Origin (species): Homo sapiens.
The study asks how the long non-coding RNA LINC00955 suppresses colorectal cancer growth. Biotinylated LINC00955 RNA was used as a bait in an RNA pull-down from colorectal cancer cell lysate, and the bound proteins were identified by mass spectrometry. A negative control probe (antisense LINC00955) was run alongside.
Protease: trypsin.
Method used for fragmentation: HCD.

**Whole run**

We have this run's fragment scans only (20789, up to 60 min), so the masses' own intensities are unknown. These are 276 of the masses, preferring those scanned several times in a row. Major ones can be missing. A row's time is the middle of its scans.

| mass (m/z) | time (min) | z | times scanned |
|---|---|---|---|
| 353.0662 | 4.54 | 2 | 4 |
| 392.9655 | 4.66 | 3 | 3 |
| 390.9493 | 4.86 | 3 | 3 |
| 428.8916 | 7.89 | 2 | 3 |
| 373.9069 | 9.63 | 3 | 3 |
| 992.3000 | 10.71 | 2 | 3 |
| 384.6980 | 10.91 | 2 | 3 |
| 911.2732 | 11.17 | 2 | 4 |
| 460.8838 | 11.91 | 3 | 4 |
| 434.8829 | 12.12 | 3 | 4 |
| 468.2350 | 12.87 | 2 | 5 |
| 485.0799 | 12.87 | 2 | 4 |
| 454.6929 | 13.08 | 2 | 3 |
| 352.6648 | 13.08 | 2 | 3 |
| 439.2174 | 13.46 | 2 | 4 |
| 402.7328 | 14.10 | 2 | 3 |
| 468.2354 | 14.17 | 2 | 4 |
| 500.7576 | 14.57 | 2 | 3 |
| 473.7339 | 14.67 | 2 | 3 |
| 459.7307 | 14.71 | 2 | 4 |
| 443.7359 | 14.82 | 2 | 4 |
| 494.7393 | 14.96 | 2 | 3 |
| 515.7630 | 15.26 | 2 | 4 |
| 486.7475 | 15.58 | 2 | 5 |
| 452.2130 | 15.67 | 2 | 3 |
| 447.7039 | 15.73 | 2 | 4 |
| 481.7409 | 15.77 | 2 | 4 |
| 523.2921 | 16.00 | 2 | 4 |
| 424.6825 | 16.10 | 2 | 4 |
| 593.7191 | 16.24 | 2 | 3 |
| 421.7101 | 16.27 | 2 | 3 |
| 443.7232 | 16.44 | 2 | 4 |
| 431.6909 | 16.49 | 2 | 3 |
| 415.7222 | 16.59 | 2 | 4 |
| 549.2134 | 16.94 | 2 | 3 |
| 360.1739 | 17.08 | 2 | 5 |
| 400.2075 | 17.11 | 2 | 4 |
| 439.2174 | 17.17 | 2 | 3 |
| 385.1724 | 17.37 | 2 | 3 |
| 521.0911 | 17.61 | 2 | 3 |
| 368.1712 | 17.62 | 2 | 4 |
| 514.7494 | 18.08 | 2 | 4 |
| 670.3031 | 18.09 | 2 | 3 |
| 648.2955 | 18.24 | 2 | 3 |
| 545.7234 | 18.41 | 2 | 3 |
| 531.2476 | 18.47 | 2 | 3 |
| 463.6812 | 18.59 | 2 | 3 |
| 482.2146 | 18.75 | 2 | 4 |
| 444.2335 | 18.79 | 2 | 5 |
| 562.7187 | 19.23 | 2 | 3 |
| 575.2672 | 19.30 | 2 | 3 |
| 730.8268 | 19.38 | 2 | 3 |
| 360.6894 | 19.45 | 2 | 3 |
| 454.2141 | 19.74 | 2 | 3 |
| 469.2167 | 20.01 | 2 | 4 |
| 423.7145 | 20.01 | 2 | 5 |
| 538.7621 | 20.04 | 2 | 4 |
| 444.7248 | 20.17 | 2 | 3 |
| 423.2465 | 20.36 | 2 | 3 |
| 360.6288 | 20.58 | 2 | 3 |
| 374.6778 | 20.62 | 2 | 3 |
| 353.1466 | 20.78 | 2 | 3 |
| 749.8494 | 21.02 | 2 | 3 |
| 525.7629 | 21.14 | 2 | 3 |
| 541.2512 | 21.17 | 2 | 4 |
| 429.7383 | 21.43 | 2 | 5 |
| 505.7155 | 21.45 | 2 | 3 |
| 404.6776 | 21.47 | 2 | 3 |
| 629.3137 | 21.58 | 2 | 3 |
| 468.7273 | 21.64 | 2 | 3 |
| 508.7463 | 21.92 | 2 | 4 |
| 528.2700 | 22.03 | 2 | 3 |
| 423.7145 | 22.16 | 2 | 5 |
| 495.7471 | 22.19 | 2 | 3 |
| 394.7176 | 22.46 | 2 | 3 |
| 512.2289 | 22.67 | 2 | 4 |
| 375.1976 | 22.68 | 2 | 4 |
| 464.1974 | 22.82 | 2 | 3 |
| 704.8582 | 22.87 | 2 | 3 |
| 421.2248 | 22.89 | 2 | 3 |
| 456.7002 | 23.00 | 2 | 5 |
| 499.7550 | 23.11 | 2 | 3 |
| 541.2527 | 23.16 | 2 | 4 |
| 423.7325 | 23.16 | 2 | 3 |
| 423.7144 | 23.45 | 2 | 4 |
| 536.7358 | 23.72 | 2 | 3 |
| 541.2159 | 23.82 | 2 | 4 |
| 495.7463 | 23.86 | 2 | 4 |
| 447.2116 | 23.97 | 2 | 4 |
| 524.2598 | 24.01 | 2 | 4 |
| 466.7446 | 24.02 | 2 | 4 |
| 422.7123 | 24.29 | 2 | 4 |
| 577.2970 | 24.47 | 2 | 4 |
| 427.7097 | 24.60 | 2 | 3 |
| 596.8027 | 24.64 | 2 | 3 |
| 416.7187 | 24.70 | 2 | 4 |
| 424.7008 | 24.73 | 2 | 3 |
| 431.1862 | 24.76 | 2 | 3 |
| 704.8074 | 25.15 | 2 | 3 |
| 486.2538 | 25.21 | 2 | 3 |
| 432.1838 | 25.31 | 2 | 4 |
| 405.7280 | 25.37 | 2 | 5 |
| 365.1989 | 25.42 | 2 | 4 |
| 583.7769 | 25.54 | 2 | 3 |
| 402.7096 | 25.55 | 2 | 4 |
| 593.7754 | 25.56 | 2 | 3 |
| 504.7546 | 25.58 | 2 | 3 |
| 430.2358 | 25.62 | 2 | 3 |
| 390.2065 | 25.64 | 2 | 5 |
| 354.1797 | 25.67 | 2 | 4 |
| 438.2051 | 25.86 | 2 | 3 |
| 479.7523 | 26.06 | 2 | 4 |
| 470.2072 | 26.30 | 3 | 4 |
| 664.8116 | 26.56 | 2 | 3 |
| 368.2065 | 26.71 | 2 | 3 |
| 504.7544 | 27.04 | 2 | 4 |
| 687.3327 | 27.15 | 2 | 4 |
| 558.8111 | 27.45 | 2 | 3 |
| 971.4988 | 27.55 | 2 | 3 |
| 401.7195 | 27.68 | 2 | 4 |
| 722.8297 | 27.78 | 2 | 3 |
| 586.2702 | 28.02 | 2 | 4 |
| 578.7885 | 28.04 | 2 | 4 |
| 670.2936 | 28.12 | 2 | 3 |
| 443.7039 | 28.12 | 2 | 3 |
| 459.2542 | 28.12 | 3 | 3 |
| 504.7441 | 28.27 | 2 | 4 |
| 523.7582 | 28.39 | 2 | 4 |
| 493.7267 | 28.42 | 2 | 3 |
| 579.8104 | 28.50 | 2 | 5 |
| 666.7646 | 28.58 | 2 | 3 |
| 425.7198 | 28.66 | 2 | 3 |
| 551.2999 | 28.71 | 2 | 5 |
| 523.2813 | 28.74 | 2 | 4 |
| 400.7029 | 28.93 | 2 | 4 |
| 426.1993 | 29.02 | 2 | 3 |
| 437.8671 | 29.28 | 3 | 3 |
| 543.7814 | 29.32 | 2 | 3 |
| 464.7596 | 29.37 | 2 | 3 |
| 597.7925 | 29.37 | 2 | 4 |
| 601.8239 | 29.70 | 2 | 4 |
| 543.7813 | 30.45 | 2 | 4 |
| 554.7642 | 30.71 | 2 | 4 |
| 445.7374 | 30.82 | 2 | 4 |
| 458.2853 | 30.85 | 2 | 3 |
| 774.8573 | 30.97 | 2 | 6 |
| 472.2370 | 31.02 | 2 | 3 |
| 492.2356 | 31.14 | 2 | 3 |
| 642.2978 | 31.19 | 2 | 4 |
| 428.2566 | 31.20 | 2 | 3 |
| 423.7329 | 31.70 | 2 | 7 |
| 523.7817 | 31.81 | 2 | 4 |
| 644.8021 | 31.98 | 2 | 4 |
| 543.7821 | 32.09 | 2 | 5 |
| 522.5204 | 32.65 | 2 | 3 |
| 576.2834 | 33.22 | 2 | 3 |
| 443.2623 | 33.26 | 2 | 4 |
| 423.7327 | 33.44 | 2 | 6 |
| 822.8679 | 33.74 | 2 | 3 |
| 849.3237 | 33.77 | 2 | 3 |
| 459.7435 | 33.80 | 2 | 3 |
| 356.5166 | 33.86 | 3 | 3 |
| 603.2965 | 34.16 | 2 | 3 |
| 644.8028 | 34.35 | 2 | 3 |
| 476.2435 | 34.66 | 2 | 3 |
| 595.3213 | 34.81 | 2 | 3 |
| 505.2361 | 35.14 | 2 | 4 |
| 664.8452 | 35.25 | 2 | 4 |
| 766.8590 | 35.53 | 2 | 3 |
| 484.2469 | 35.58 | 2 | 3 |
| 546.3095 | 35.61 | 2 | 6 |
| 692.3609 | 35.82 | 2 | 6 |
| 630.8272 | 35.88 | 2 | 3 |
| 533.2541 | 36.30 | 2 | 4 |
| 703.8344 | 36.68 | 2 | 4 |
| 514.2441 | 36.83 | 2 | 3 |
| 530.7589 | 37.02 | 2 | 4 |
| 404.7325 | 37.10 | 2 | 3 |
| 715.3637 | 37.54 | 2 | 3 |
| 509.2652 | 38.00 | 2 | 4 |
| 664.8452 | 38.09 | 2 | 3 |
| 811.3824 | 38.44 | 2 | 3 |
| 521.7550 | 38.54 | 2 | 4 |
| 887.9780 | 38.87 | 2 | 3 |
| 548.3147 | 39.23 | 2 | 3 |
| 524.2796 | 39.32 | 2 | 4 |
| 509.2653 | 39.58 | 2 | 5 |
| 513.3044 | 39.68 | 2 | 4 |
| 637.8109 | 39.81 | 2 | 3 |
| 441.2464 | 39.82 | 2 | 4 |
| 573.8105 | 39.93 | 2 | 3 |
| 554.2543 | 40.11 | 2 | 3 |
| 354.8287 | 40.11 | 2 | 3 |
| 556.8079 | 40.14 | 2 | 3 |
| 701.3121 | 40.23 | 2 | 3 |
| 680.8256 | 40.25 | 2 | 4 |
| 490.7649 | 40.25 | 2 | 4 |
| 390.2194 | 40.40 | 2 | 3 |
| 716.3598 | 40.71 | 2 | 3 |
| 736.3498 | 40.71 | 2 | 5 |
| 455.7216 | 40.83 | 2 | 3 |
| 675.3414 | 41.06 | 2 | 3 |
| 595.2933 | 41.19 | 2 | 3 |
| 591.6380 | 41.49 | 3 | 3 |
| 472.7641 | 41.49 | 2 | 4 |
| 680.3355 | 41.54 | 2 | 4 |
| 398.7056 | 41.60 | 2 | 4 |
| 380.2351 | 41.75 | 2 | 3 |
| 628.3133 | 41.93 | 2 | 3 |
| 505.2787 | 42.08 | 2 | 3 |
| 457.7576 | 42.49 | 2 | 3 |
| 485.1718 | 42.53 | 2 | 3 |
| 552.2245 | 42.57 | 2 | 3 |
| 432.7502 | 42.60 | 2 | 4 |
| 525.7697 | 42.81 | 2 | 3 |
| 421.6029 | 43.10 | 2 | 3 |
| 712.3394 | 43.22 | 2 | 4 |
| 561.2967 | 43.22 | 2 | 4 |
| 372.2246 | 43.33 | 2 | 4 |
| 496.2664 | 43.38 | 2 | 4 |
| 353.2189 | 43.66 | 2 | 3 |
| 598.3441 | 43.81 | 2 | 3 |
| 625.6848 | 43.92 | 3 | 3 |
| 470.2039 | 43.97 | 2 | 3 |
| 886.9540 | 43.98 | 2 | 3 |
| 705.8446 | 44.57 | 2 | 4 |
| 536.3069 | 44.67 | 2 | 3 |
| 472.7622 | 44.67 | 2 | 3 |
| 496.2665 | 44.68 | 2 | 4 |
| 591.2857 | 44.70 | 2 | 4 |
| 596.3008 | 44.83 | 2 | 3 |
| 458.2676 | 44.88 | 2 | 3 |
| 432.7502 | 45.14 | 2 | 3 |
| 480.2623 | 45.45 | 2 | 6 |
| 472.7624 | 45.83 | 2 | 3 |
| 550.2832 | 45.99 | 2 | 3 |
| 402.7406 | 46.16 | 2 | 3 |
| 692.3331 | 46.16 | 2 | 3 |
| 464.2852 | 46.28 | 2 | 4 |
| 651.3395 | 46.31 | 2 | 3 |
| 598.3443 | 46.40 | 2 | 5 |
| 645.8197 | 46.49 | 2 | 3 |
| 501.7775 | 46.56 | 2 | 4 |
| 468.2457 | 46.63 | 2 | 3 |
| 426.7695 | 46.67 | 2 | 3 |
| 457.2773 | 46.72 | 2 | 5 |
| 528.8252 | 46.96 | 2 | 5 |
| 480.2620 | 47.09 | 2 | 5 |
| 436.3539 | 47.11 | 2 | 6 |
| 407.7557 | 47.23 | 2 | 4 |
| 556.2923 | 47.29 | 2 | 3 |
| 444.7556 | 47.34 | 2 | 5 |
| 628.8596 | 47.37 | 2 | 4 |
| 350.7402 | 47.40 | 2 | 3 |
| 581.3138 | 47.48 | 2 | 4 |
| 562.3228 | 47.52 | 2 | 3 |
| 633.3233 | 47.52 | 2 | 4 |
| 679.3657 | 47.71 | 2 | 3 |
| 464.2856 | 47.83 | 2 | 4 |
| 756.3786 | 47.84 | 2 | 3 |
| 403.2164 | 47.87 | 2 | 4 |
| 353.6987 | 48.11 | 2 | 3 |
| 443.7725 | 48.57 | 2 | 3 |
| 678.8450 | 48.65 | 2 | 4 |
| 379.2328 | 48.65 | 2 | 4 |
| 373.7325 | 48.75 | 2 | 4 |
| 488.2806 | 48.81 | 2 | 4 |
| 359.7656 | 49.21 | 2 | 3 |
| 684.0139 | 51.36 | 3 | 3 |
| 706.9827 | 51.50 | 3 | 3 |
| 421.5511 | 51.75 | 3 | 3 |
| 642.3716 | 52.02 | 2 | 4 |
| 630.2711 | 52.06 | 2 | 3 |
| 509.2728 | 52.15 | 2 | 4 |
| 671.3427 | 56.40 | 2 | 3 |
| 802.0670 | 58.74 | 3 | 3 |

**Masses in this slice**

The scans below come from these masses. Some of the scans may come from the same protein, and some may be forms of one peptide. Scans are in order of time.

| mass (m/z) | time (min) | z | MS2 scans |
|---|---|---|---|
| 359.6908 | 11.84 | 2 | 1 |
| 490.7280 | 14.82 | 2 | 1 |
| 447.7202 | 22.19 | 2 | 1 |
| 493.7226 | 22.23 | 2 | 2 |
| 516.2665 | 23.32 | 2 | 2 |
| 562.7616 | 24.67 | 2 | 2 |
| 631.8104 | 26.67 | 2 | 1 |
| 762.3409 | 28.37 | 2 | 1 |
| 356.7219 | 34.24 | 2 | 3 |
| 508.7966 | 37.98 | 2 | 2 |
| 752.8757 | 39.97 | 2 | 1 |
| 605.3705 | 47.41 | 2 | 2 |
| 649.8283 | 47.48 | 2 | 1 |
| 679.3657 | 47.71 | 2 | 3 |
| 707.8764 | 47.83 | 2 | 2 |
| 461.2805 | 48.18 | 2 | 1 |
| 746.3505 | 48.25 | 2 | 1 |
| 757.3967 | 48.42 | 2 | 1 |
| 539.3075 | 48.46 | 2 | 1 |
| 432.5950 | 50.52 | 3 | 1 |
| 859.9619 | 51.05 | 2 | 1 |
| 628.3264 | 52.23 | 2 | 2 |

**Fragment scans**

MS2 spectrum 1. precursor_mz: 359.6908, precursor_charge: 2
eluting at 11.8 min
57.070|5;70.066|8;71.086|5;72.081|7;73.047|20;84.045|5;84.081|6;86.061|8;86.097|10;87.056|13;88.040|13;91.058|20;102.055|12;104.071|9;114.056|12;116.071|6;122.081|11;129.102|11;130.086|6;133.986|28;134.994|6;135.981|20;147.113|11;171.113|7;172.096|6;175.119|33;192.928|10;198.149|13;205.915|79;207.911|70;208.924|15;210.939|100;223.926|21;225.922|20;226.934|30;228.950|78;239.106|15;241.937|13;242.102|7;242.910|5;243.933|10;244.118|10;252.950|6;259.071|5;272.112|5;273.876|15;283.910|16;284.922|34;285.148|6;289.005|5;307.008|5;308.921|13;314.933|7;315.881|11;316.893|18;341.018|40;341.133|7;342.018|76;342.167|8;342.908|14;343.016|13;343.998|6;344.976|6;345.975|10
Fragment matches:
| m/z | ion |
|---|---|
| 84.081 | immonium K-NH3 |
| 86.061 | a1 |
| 114.056 | b1 |
| 129.102 | y1-H2O |
| 130.086 | y1-NH3 |
| 147.113 | y1 |
Top candidate: [Acetyl]-AASTAAGK (very likely)
Protein: Crooked neck-like protein 1 (CRNKL1, Q9BZJ0)

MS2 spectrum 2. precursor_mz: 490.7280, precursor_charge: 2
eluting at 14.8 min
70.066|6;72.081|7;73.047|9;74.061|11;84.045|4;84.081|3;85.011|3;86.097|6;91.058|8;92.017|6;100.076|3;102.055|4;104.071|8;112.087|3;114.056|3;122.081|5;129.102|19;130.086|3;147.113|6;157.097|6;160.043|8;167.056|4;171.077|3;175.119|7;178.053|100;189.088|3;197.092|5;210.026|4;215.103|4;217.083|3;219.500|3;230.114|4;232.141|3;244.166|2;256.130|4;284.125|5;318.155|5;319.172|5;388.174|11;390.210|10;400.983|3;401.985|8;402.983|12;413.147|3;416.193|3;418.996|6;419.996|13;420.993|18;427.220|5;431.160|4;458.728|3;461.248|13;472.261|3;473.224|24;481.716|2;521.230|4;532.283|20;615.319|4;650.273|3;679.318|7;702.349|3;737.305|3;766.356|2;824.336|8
Fragment matches:
| m/z | ion |
|---|---|
| 74.061 | immonium T |
| 112.087 | immonium R-NH3 |
| 114.056 | b1 |
| 175.119 | y1 |
| 197.092 | b2-H2O |
| 215.103 | b2 |
| 232.141 | y2 |
| 284.125 | b3-H2O |
| 319.172 | y3 |
| 390.210 | y4 |
| 431.160 | b4-H2O |
| 458.728 | prec-CH4SO²⁺ |
| 461.248 | y5 |
| 481.716 | prec-H2O²⁺ |
| 532.283 | y6 |
| 615.319 | y7-CH4SO |
| 679.318 | y7 |
| 766.356 | y8 |
Top candidate: [Acetyl]-ATSM[Oxidation]AAASGR (near certain)
Protein: CWF19-like protein 2 (CWF19L2, Q2TBE0)
Apparently also in the isolation window: GVSSESSGDR/2 at m/z 490.72, with b2 157.097, y5 521.230, y6 650.273, y7 737.305, y8 824.336

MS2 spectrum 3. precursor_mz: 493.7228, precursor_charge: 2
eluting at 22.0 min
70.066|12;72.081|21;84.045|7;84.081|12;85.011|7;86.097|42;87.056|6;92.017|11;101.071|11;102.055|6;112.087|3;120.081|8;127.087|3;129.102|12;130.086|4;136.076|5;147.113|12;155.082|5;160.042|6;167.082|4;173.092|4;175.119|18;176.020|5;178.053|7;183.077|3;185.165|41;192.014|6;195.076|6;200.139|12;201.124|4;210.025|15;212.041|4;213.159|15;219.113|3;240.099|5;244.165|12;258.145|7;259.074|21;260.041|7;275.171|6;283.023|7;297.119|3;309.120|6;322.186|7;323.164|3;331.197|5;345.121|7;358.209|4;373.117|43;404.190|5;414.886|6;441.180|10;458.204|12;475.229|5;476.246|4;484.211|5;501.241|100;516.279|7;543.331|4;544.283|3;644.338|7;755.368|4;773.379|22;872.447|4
Fragment matches:
| m/z | ion |
|---|---|
| 70.066 | immonium P |
| 84.045 | a1 |
| 86.097 | immonium L/I |
| 87.056 | immonium N |
| 101.071 | immonium Q |
| 112.087 | immonium R-NH3 |
| 175.119 | y1 |
| 195.076 | b2-CH4SO |
| 259.074 | b2 |
| 309.120 | b3-CH4SO |
| 345.121 | a3 |
| 373.117 | b3 |
| 404.190 | y4 |
| 484.211 | y5-NH3 |
| 501.241 | y5 |
Top candidate: [Gln->pyro-Glu]-QM[Oxidation]NIPGGDR (near certain)
Protein: Testin (TES, Q9UGI8)
Apparently also in the isolation window: LVEQANSPK/2 at m/z 493.27, with y1 147.113, b2 213.159, y2 244.165, y3 331.197, y5 516.279, y6 644.338, y7 773.379, y8 872.447

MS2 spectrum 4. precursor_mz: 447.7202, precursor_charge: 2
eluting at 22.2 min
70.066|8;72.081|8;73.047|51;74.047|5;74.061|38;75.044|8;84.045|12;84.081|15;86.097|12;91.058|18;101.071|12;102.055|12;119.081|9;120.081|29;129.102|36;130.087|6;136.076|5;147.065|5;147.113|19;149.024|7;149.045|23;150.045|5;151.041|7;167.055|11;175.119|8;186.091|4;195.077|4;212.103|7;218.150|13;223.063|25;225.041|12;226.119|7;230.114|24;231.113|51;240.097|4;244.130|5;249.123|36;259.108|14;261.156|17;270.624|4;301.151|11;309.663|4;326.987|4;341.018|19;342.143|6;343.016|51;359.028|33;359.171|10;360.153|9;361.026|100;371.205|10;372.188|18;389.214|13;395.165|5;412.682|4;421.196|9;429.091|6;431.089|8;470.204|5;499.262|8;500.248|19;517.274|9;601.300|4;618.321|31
Fragment matches:
| m/z | ion |
|---|---|
| 74.061 | immonium T |
| 84.045 | immonium E-H2O |
| 84.081 | immonium K-NH3 |
| 101.071 | immonium Q |
| 102.055 | a1 |
| 120.081 | immonium F |
| 129.102 | y1-H2O |
| 130.087 | y1-NH3 |
| 147.113 | y1 |
| 244.130 | y2-NH3 |
| 249.123 | a2 |
| 259.108 | b2-H2O |
| 261.156 | y2 |
| 301.151 | y5-NH3²⁺ |
| 309.663 | y5²⁺ |
| 360.153 | b3-H2O |
| 371.205 | y3-H2O |
| 372.188 | y3-NH3 |
| 389.214 | y3 |
| 499.262 | y4-H2O |
| 500.248 | y4-NH3 |
| 517.274 | y4 |
| 601.300 | y5-NH3 |
| 618.321 | y5 |
Top candidate: EFTQQNK (near certain)
Protein: Acetyl-CoA carboxylase 1 (ACACA, Q13085)

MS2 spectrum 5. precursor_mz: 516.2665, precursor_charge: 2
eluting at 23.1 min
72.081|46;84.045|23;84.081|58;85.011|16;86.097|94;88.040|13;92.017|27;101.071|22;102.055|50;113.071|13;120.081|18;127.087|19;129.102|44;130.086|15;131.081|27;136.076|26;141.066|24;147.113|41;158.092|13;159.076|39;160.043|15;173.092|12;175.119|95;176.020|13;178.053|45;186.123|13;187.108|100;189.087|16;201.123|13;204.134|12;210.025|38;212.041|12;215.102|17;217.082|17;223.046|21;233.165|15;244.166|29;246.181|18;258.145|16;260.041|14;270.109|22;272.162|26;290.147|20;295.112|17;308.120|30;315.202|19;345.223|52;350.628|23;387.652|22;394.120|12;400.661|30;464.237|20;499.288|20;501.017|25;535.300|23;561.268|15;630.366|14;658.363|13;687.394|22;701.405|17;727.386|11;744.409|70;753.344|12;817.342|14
Fragment matches:
| m/z | ion |
|---|---|
| 84.045 | immonium E-H2O |
| 86.097 | immonium L/I |
| 102.055 | immonium E |
| 131.081 | a2 |
| 141.066 | b2-H2O |
| 158.092 | y1-NH3 |
| 159.076 | b2 |
| 175.119 | y1 |
| 270.109 | b3-H2O |
| 345.223 | y3 |
| 630.366 | y6 |
| 687.394 | y7 |
| 727.386 | y8-NH3 |
| 744.409 | y8 |
Top candidate: ASEGGGGK[Carbamyl]GIR (very likely)
Protein: Acetyl-CoA carboxylase 1 (ACACA, Q13085) (or a close relative)

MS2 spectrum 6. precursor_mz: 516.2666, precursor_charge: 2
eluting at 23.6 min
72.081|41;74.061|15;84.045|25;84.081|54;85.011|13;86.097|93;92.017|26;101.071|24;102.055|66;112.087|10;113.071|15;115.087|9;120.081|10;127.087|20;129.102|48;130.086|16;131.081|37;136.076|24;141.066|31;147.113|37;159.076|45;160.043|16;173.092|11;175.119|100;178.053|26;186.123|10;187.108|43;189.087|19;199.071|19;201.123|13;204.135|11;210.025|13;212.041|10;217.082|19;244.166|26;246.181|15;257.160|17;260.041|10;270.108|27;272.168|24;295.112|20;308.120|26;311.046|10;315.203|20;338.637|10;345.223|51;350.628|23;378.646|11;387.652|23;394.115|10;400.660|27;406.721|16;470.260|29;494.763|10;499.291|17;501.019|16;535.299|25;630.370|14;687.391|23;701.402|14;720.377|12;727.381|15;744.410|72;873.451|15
Same precursor as scan 5. Recurring here: scan 5's b2, y1, y3, y6, y7 and y8.
Fragment matches:
| m/z | ion |
|---|---|
| 84.045 | immonium E-H2O |
| 86.097 | immonium L/I |
| 102.055 | immonium E |
| 112.087 | immonium R-NH3 |
| 131.081 | a2 |
| 141.066 | b2-H2O |
| 159.076 | b2 |
| 175.119 | y1 |
| 270.108 | b3-H2O |
| 345.223 | y3 |
| 630.370 | y6 |
| 687.391 | y7 |
| 727.381 | y8-NH3 |
| 744.410 | y8 |
| 873.451 | y9 |
Top candidate: ASEGGGGK[Carbamyl]GIR (very likely)
Protein: Acetyl-CoA carboxylase 1 (ACACA, Q13085) (or a close relative)

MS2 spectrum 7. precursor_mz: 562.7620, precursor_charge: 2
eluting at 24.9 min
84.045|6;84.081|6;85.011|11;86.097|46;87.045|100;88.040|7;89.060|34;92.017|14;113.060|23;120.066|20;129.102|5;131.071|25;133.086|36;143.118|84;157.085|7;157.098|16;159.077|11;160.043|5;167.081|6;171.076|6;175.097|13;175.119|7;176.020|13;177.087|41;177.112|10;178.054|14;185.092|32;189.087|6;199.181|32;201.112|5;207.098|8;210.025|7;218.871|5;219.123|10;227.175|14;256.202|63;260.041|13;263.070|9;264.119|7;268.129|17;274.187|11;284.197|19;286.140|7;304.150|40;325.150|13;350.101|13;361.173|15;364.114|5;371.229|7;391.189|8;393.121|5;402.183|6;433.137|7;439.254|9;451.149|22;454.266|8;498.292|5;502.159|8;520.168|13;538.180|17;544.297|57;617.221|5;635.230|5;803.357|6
Fragment matches:
| m/z | ion |
|---|---|
| 86.097 | immonium L/I |
| 88.040 | immonium D |
| 120.066 | y1 |
| 143.118 | a1 |
| 189.087 | y2-H2O |
| 207.098 | y2 |
| 256.202 | a2 |
| 284.197 | b2 |
| 286.140 | y3-H2O |
| 304.150 | y3 |
| 350.101 | internal-M[Oxidation]DS |
| 371.229 | b3 |
| 451.149 | internal-STM[Oxidation]D |
| 454.266 | b4-H2O |
| 635.230 | y6-H2O |
| 803.357 | b7-H2O |
Top candidate: [Carbamidomethyl]-ILSTM[Oxidation]DSPST (toss-up)
Protein: Acetyl-CoA carboxylase 1 (ACACA, Q13085), if the peptide is right

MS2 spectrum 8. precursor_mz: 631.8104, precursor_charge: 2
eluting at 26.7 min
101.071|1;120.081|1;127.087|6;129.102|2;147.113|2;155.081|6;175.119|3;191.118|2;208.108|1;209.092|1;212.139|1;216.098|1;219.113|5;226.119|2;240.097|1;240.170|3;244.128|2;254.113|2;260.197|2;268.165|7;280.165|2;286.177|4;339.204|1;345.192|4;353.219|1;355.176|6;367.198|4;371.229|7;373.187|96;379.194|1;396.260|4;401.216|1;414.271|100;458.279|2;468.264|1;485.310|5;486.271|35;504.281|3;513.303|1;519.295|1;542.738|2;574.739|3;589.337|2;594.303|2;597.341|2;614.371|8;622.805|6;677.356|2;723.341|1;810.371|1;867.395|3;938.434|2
Fragment matches:
| m/z | ion |
|---|---|
| 101.071 | a1 |
| 175.119 | y1 |
| 208.108 | b2-H2O |
| 209.092 | b2-NH3 |
| 226.119 | b2 |
| 379.194 | b4-NH3 |
| 594.303 | y5 |
| 622.805 | prec-H2O²⁺ |
| 723.341 | y6 |
| 810.371 | y7 |
| 867.395 | y8 |
| 938.434 | y9 |
Top candidate: QPVAGSEGAQYR (very likely)
Protein: Testin (TES, Q9UGI8)

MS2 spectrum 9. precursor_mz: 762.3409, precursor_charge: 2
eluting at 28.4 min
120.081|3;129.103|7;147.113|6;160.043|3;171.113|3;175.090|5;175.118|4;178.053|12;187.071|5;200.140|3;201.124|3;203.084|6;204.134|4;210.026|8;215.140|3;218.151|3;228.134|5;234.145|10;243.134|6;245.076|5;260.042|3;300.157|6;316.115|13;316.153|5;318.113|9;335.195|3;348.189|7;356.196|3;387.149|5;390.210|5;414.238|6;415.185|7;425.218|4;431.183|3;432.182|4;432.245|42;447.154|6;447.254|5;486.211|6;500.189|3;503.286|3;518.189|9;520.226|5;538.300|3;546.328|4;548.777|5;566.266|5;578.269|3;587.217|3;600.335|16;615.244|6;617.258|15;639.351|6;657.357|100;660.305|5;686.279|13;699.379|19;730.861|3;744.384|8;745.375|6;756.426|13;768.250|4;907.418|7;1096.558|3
Fragment matches:
| m/z | ion |
|---|---|
| 129.103 | y1-H2O |
| 147.113 | y1 |
| 171.113 | internal-AV |
| 175.090 | a2 |
| 187.071 | internal-AD |
| 203.084 | b2 |
| 234.145 | y2 |
| 245.076 | internal-DE |
| 300.157 | internal-EAV |
| 316.115 | internal-ADE |
| 318.113 | b3 |
| 335.195 | y3 |
| 387.149 | internal-ADEA |
| 414.238 | y4-H2O |
| 415.185 | internal-DEAV |
| 432.245 | y4 |
| 447.154 | b4 |
| 503.286 | y5 |
| 518.189 | b5 |
| 600.335 | y6 |
| 617.258 | b6 |
| 639.351 | y7-H2O |
| 657.357 | y7 |
| 756.426 | y8 |
| 768.250 | b7 |
| 907.418 | y9 |
Top candidate: MADEAVC[Trioxidation]VGPAPTSK (very likely)
Protein: Propionyl-CoA carboxylase alpha chain, mitochondrial (PCCA, P05165)

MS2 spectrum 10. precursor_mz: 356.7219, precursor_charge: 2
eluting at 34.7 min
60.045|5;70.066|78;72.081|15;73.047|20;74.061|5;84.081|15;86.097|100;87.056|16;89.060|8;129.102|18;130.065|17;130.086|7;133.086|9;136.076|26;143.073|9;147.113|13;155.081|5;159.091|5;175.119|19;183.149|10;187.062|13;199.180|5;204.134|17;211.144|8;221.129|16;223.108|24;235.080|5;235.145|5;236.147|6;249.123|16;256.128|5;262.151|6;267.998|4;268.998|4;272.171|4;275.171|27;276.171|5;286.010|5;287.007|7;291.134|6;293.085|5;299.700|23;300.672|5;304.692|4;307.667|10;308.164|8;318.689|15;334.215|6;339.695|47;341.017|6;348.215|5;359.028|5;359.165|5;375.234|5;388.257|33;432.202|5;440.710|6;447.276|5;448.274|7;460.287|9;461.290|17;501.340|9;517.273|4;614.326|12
Fragment matches:
| m/z | ion |
|---|---|
| 70.066 | immonium P |
| 84.081 | immonium K-NH3 |
| 86.097 | immonium L/I |
| 87.056 | a1 |
| 129.102 | y1-H2O |
| 130.086 | y1-NH3 |
| 147.113 | y1 |
| 204.134 | y2 |
| 275.171 | y3 |
| 299.700 | y6²⁺ |
| 308.164 | b3-NH3 |
| 388.257 | y4 |
| 501.340 | y5 |
Top candidate: NPLIAGK (near certain)
Protein: Small nuclear ribonucleoprotein Sm D2 (SNRPD2, P62316)

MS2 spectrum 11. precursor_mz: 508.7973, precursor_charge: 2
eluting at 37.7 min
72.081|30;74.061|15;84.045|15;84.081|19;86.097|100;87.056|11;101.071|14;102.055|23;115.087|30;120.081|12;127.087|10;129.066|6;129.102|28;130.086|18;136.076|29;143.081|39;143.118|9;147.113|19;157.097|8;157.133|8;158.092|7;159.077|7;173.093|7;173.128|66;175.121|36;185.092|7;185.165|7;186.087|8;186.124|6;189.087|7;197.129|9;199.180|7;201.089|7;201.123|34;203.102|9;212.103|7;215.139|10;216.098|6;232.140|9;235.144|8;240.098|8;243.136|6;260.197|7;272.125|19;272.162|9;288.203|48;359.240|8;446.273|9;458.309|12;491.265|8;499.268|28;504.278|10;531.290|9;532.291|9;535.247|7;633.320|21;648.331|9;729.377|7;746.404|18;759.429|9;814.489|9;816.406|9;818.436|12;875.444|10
Fragment matches:
| m/z | ion |
|---|---|
| 72.081 | immonium V |
| 74.061 | a1 |
| 86.097 | immonium L/I |
| 87.056 | immonium N |
| 158.092 | y1-NH3 |
| 175.121 | y1 |
| 185.092 | b2-H2O |
| 203.102 | b2 |
| 288.203 | y2 |
| 359.240 | y3 |
| 458.309 | y4 |
| 814.489 | y7 |
Top candidate: TTNAK[Carbamyl]VALR (very likely)
Protein: Acetyl-CoA carboxylase 1 (ACACA, Q13085)

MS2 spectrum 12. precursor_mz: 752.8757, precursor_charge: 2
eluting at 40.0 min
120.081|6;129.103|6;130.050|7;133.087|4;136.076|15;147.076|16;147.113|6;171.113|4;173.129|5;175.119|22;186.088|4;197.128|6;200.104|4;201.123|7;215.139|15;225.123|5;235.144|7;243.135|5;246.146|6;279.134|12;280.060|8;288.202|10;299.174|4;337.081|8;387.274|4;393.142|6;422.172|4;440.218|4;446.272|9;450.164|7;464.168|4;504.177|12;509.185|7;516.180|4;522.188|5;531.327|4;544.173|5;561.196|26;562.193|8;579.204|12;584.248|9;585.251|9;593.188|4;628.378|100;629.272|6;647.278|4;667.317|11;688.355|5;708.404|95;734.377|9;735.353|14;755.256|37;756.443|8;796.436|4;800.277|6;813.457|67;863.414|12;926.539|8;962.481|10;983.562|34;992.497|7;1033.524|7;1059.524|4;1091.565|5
Fragment matches:
| m/z | ion |
|---|---|
| 171.113 | internal-GL |
| 175.119 | y1 |
| 186.088 | internal-QG |
| 215.139 | a2 |
| 225.123 | b2-H2O |
| 243.135 | b2 |
| 280.060 | internal-C[Trioxidation]Q |
| 288.202 | y2 |
| 299.174 | internal-QGL |
| 337.081 | internal-C[Trioxidation]QG |
| 387.274 | y3 |
| 393.142 | internal-LC[Trioxidation]Q |
| 450.164 | internal-LC[Trioxidation]QG |
| 504.177 | b4-H2O |
| 522.188 | b4 |
| 531.327 | y5 |
| 561.196 | b5-H2O |
| 562.193 | b5-NH3 |
| 579.204 | b5 |
| 628.378 | y6 |
| 688.355 | y13²⁺ |
| 756.443 | y7 |
| 796.436 | y8-NH3 |
| 813.457 | y8 |
| 926.539 | y9 |
| 983.562 | y10 |
Top candidate: ELC[Trioxidation]QGLGQPGSVLR (very likely)
Protein: Ribonuclease inhibitor (RNH1, P13489)

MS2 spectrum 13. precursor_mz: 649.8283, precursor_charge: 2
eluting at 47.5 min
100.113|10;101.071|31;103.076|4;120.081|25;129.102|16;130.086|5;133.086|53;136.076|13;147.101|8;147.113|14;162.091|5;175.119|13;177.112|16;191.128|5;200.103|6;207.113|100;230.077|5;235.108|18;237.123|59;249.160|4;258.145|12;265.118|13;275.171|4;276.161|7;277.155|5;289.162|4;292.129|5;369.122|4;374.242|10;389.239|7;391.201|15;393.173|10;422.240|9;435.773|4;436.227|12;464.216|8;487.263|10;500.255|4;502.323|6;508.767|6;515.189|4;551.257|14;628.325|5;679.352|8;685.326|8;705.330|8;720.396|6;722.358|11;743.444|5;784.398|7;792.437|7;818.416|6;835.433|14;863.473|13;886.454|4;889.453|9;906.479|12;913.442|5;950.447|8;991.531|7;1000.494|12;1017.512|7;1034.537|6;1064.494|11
Fragment matches:
| m/z | ion |
|---|---|
| 101.071 | immonium Q |
| 120.081 | immonium F |
| 136.076 | immonium Y |
| 175.119 | y1 |
| 237.123 | a2 |
| 265.118 | b2 |
| 289.162 | y2 |
| 393.173 | b3 |
| 436.227 | y3 |
| 464.216 | b4 |
| 508.767 | y8-H2O²⁺ |
| 551.257 | y4 |
| 705.330 | y5-NH3 |
| 722.358 | y5 |
| 818.416 | y6-NH3 |
| 889.453 | y7-NH3 |
| 906.479 | y7 |
| 1017.512 | y8-NH3 |
| 1034.537 | y8 |
Top candidate: TYQAIK[Carbamyl]DFNR (very likely)
Protein: Acetyl-CoA carboxylase 1 (ACACA, Q13085)

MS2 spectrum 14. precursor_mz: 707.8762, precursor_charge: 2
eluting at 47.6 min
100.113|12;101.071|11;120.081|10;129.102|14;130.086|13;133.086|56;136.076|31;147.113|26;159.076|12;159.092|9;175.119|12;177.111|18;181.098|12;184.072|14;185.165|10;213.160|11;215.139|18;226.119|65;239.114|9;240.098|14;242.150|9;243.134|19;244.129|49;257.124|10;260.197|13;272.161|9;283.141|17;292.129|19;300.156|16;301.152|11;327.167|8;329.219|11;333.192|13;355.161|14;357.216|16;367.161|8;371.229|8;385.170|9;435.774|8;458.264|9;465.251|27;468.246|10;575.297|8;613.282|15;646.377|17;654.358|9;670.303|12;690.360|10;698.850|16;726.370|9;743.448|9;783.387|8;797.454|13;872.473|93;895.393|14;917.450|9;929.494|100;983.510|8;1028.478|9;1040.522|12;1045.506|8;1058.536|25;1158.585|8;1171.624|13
Fragment matches:
| m/z | ion |
|---|---|
| 129.102 | y1-H2O |
| 130.086 | y1-NH3 |
| 147.113 | y1 |
| 226.119 | b3-H2O |
| 244.129 | b3 |
| 260.197 | y2 |
| 329.219 | a4 |
| 357.216 | b4 |
| 371.229 | y3-H2O |
| 465.251 | y8²⁺ |
| 468.246 | b5-H2O |
| 646.377 | y6 |
| 670.303 | internal-PE[Carbamidomethyl]GTVE |
| 929.494 | y8 |
| 1040.522 | y9-H2O |
| 1058.536 | y9 |
| 1171.624 | y10 |
Top candidate: GSVLEPE[Carbamidomethyl]GTVEIK (likely)
Protein: Acetyl-CoA carboxylase 1 (ACACA, Q13085), if the peptide is right

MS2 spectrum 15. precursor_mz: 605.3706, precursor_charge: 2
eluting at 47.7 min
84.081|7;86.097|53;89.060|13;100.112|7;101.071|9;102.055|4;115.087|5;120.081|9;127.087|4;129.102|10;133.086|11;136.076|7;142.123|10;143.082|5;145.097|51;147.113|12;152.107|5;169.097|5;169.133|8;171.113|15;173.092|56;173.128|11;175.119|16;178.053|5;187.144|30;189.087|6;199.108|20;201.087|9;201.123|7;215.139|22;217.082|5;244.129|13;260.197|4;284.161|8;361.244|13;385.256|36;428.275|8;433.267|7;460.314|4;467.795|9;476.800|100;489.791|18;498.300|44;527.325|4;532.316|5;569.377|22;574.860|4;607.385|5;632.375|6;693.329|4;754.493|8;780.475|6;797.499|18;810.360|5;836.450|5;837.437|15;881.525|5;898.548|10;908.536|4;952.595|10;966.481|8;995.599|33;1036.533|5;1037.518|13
Fragment matches:
| m/z | ion |
|---|---|
| 86.097 | immonium L/I |
| 175.119 | y1 |
| 187.144 | a2 |
| 215.139 | b2 |
| 385.256 | y3 |
| 489.791 | y9-NH3²⁺ |
| 498.300 | y9²⁺ |
| 569.377 | y5 |
| 780.475 | y7-NH3 |
| 797.499 | y7 |
| 881.525 | y8-NH3 |
| 898.548 | y8 |
| 995.599 | y9 |
Top candidate: LTPTGK[Carbamyl]AIPIR (very likely)
Protein: Acetyl-CoA carboxylase 1 (ACACA, Q13085)

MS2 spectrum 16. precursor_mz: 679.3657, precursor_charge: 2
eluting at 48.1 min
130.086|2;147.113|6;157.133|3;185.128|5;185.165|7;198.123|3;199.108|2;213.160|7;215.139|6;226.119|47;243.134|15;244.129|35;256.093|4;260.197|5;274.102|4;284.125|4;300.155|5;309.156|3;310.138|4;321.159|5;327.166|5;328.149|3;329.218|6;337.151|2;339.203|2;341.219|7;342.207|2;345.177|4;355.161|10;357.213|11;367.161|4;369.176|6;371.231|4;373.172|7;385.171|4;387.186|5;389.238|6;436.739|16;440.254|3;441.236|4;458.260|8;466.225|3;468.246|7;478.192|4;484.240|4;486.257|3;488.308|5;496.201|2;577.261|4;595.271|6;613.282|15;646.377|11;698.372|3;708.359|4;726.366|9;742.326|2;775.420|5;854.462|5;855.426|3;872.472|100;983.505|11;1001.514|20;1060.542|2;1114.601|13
Fragment matches:
| m/z | ion |
|---|---|
| 130.086 | y1-NH3 |
| 147.113 | y1 |
| 185.165 | internal-VL-CO |
| 213.160 | internal-VL |
| 215.139 | internal-LE-CO |
| 226.119 | b3-H2O |
| 243.134 | internal-LE |
| 244.129 | b3 |
| 260.197 | y2 |
| 284.125 | internal-PEG |
| 329.218 | a4 |
| 339.203 | b4-H2O |
| 357.213 | b4 |
| 371.231 | y3-H2O |
| 385.171 | internal-PEGT |
| 387.186 | internal-EGTV |
| 389.238 | y3 |
| 436.739 | y8²⁺ |
| 458.260 | a5 |
| 468.246 | b5-H2O |
| 484.240 | internal-PEGTV |
| 486.257 | b5 |
| 488.308 | y4 |
| 613.282 | internal-PEGTVE |
| 646.377 | y6 |
| 775.420 | y7 |
| 854.462 | y8-H2O |
| 872.472 | y8 |
| 983.505 | y9-H2O |
| 1001.514 | y9 |
| 1114.601 | y10 |
Top candidate: GSVLEPEGTVEIK (near certain)
Protein: Acetyl-CoA carboxylase 1 (ACACA, Q13085)

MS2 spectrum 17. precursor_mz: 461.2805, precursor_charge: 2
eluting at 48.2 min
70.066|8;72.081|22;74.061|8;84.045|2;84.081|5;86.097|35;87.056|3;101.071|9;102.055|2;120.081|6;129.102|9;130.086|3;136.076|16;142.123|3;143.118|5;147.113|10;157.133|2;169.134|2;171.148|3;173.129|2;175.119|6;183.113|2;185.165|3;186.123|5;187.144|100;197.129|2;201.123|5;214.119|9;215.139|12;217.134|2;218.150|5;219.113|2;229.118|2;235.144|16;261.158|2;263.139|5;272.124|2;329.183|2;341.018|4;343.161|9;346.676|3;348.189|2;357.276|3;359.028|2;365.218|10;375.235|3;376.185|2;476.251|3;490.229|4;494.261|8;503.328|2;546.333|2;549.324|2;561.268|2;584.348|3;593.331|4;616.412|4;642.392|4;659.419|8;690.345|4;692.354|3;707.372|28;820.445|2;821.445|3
Fragment matches:
| m/z | ion |
|---|---|
| 72.081 | immonium V |
| 74.061 | immonium T |
| 86.097 | immonium L/I |
| 136.076 | immonium Y |
| 175.119 | y1 |
| 235.144 | a2 |
| 263.139 | b2 |
| 365.218 | b6-H2O²⁺ |
| 375.235 | y3 |
| 546.333 | y4 |
| 642.392 | y5-NH3 |
| 659.419 | y5 |
Top candidate: YVLK[Carbamyl]VTR (toss-up)
Protein: Acetyl-CoA carboxylase 1 (ACACA, Q13085), if the peptide is right

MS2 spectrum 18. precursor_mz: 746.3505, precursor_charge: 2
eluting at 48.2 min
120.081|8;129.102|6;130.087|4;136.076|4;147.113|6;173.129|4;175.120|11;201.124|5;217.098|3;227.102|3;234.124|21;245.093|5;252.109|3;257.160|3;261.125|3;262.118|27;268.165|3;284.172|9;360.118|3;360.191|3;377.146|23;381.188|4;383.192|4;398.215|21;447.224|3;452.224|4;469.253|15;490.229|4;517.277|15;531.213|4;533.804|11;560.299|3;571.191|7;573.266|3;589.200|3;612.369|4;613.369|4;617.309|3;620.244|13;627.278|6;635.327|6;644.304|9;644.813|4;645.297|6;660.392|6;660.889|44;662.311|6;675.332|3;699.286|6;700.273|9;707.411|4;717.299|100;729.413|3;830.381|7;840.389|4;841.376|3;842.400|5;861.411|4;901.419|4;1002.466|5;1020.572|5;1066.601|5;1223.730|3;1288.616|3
Fragment matches:
| m/z | ion |
|---|---|
| 120.081 | immonium F |
| 129.102 | y1-H2O |
| 130.087 | y1-NH3 |
| 147.113 | y1 |
| 234.124 | a2 |
| 245.093 | b2-NH3 |
| 252.109 | internal-NH |
| 262.118 | b2 |
| 284.172 | y2 |
| 360.118 | b3-NH3 |
| 377.146 | b3 |
| 381.188 | y3-NH3 |
| 398.215 | y3 |
| 452.224 | y4-NH3 |
| 469.253 | y4 |
| 490.229 | b4 |
| 571.191 | internal-PC[Trioxidation]ANH |
| 573.266 | b5-H2O |
| 620.244 | y5 |
| 644.304 | b6-H2O |
| 662.311 | b6 |
| 700.273 | y6-NH3 |
| 717.299 | y6 |
| 830.381 | y7 |
| 901.419 | y8 |
| 1002.466 | y9 |
Top candidate: NFDLTAIPC[Trioxidation]ANHK (very likely)
Protein: Acetyl-CoA carboxylase 1 (ACACA, Q13085)

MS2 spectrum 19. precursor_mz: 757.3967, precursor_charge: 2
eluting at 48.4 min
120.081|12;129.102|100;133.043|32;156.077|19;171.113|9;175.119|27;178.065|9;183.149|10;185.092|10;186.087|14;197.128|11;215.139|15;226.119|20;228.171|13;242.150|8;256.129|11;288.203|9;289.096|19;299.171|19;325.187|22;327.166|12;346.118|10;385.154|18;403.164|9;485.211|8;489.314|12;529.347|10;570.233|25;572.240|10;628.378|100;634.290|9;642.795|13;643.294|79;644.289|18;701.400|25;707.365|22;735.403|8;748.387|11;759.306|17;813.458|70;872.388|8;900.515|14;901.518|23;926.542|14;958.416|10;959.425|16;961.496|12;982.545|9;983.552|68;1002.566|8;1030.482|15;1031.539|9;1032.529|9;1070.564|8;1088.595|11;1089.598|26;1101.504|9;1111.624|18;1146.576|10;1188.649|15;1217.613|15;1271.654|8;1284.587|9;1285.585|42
Against scan 12, this peptide measures about 9.04 Da heavier. The peaks in common include that scan's y1, y2, y6, y8 and y9.
Fragment matches:
| m/z | ion |
|---|---|
| 133.043 | immonium C(cam) |
| 175.119 | y1 |
| 215.139 | a2 |
| 288.203 | y2 |
| 299.171 | internal-QGL |
| 346.118 | internal-C[Carbamidomethyl]QG |
| 385.154 | b3-H2O |
| 403.164 | b3 |
| 570.233 | b5-H2O |
| 628.378 | y6 |
| 748.387 | prec-H2O²⁺ |
| 813.458 | y8 |
| 926.542 | y9 |
| 1111.624 | y11 |
| 1271.654 | y12 |
Top candidate: ELC[Carbamidomethyl]QGLGQPGSVLR (near certain)
Protein: Ribonuclease inhibitor (RNH1, P13489)

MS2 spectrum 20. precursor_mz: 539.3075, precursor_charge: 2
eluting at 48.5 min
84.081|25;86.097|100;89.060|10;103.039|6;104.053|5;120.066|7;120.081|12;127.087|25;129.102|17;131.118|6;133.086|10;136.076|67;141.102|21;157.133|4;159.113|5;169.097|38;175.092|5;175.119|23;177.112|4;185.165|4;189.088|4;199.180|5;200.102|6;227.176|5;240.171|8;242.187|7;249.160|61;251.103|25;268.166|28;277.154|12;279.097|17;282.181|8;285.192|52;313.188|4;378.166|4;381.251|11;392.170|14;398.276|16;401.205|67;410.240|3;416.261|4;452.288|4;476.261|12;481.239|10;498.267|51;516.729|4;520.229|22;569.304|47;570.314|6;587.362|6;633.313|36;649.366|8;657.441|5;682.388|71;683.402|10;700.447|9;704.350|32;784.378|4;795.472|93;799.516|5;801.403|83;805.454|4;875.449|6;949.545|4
Fragment matches:
| m/z | ion |
|---|---|
| 86.097 | immonium L/I |
| 136.076 | immonium Y |
| 175.119 | y1 |
| 251.103 | a2 |
| 279.097 | b2 |
| 378.166 | b3 |
| 416.261 | y3 |
| 587.362 | y4 |
| 700.447 | y5 |
| 799.516 | y6 |
Top candidate: DYVLK[Carbamyl]QIR (toss-up)
Protein: Acetyl-CoA carboxylase 1 (ACACA, Q13085), if the peptide is right

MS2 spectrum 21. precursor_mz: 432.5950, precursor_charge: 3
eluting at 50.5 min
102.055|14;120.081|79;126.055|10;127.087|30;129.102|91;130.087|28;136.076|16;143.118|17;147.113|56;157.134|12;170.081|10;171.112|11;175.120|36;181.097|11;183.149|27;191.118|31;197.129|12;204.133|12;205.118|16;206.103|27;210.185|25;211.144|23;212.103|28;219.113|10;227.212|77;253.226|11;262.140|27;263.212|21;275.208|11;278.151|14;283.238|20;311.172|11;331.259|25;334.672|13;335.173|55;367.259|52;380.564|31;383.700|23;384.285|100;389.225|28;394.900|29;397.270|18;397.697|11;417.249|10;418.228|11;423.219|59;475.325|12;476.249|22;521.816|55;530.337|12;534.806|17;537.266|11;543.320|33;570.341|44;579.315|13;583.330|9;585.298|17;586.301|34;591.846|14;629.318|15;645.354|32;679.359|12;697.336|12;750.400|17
Fragment matches:
| m/z | ion |
|---|---|
| 102.055 | immonium E |
| 129.102 | y1-H2O |
| 130.087 | y1-NH3 |
| 147.113 | y1 |
| 183.149 | a2 |
| 211.144 | b2 |
| 275.208 | y2 |
| 394.900 | y10³⁺ |
| 475.325 | y4 |
| 534.806 | y9-NH3²⁺ |
| 543.320 | y9²⁺ |
| 583.330 | y10-NH3²⁺ |
| 591.846 | y10²⁺ |
Top candidate: IPPNVEK[Carbamyl]SIKK (long shot)
Protein: Acetyl-CoA carboxylase 1 (ACACA, Q13085), if the peptide is right

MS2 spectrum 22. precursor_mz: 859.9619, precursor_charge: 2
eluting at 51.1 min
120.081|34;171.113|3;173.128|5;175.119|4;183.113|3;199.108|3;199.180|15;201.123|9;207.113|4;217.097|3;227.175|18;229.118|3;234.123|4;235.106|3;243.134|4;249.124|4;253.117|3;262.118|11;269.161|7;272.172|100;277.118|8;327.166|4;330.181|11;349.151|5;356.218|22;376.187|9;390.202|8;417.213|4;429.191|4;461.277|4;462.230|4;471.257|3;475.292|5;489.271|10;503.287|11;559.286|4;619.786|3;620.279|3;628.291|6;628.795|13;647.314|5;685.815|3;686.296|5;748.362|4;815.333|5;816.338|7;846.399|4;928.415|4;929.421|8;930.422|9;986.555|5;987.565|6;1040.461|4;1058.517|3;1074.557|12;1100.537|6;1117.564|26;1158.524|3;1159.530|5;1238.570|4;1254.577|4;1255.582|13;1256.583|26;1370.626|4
Fragment matches:
| m/z | ion |
|---|---|
| 120.081 | immonium F |
| 171.113 | internal-PT-CO |
| 175.119 | y1 |
| 199.108 | internal-PT |
| 199.180 | a2 |
| 227.175 | b2 |
| 243.134 | internal-IE |
| 249.124 | internal-EF-CO |
| 272.172 | y2 |
| 277.118 | internal-EF |
| 356.218 | b3 |
| 376.187 | internal-EFV |
| 390.202 | internal-IEF |
| 471.257 | internal-PTK[Carbamyl]T |
| 475.292 | a4 |
| 489.271 | internal-IEFV |
| 503.287 | b4 |
| 559.286 | y9²⁺ |
| 647.314 | y5 |
| 748.362 | y6 |
| 1100.537 | y9-NH3 |
| 1117.564 | y9 |
Top candidate: IIEFVPTK[Carbamyl]TPYDPR (very likely)
Protein: Acetyl-CoA carboxylase 1 (ACACA, Q13085)

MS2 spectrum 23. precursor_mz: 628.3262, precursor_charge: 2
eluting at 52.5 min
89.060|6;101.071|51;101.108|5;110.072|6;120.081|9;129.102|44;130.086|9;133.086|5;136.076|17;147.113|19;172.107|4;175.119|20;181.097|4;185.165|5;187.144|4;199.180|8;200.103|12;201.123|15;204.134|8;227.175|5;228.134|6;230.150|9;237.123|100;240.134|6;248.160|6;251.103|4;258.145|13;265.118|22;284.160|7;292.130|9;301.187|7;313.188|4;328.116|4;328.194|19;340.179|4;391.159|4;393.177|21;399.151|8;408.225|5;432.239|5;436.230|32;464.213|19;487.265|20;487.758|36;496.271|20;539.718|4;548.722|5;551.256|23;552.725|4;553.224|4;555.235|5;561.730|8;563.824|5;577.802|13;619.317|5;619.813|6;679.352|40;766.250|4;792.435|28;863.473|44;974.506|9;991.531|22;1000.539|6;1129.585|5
Relative to scan 13, the neutral mass is about 43.00 Da lighter. Shared peaks include scan 13's b2, b3, b4, y1, y3 and y4. Moved by the same mass: that scan's y5 to 679.352, y7 to 863.473, y8 to 991.531.
Fragment matches:
| m/z | ion |
|---|---|
| 101.071 | immonium Q |
| 101.108 | immonium K |
| 120.081 | immonium F |
| 136.076 | immonium Y |
| 172.107 | internal-QA-CO |
| 175.119 | y1 |
| 200.103 | internal-QA |
| 237.123 | a2 |
| 265.118 | b2 |
| 292.130 | internal-YQ |
| 313.188 | internal-QAI |
| 340.179 | y5²⁺ |
| 393.177 | b3 |
| 432.239 | y7²⁺ |
| 436.230 | y3 |
| 464.213 | b4 |
| 487.265 | y8-H2O²⁺ |
| 487.758 | y8-NH3²⁺ |
| 496.271 | y8²⁺ |
| 551.256 | y4 |
| 577.802 | y9²⁺ |
| 619.317 | prec-H2O²⁺ |
| 619.813 | prec-NH3²⁺ |
| 679.352 | y5 |
| 792.435 | y6 |
| 863.473 | y7 |
| 974.506 | y8-NH3 |
| 991.531 | y8 |
Top candidate: TYQAIKDFNR (near certain)
Protein: Acetyl-CoA carboxylase 1 (ACACA, Q13085)

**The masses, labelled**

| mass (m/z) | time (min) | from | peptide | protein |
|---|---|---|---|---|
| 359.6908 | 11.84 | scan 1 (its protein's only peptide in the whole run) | [Acetyl]-AASTAAGK | CRNKL1 (rests on one peptide) |
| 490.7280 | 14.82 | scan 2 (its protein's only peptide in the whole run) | [Acetyl]-ATSM[Oxidation]AAASGR | CWF19L2 (rests on one peptide) |
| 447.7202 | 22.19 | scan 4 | EFTQQNK | ACACA |
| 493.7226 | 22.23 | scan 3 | [Gln->pyro-Glu]-QM[Oxidation]NIPGGDR | TES |
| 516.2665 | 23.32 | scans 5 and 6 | ASEGGGGK[Carbamyl]GIR | ACACA (or a close relative) |
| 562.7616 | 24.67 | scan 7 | [Carbamidomethyl]-ILSTM[Oxidation]DSPST (uncertain) | ACACA, if the peptide is right |
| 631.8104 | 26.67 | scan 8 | QPVAGSEGAQYR | TES |
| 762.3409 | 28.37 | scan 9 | MADEAVC[Trioxidation]VGPAPTSK | PCCA |
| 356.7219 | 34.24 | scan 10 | NPLIAGK | SNRPD2 |
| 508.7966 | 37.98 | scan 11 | TTNAK[Carbamyl]VALR | ACACA |
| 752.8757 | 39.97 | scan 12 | ELC[Trioxidation]QGLGQPGSVLR | RNH1 |
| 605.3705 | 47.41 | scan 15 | LTPTGK[Carbamyl]AIPIR | ACACA |
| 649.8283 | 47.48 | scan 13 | TYQAIK[Carbamyl]DFNR | ACACA |
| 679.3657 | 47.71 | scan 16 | GSVLEPEGTVEIK | ACACA |
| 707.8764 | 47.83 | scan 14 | GSVLEPE[Carbamidomethyl]GTVEIK (uncertain) | ACACA, if the peptide is right |
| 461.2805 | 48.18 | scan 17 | YVLK[Carbamyl]VTR (uncertain) | ACACA, if the peptide is right |
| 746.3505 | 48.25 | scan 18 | NFDLTAIPC[Trioxidation]ANHK | ACACA |
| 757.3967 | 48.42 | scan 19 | ELC[Carbamidomethyl]QGLGQPGSVLR | RNH1 |
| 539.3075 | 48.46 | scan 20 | DYVLK[Carbamyl]QIR (uncertain) | ACACA, if the peptide is right |
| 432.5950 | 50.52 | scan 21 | IPPNVEK[Carbamyl]SIKK (only a guess) | ACACA, if the peptide is right |
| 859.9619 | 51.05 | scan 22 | IIEFVPTK[Carbamyl]TPYDPR | ACACA |
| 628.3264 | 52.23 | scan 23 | TYQAIKDFNR | ACACA |

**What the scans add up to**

- Scans 3 and 8: 2 peptides of Testin (TES, Q9UGI8). These scans cover residues 135-146 and 205-213 of its 421 residues.
- Scans 4, 5, 6, 11, 13, 15, 16, 18, 22 and 23: 8 peptides of Acetyl-CoA carboxylase 1 (ACACA, Q13085). These scans cover residues 312-322, 1072-1080, 1310-1316, 1388-1400, 1519-1529, 1922-1935, 2026-2035 and 2115-2127 of its 2346 residues. 1 of the peptides could also come from a close relative. Scans 7, 14, 17, 20 and 21 may belong here too.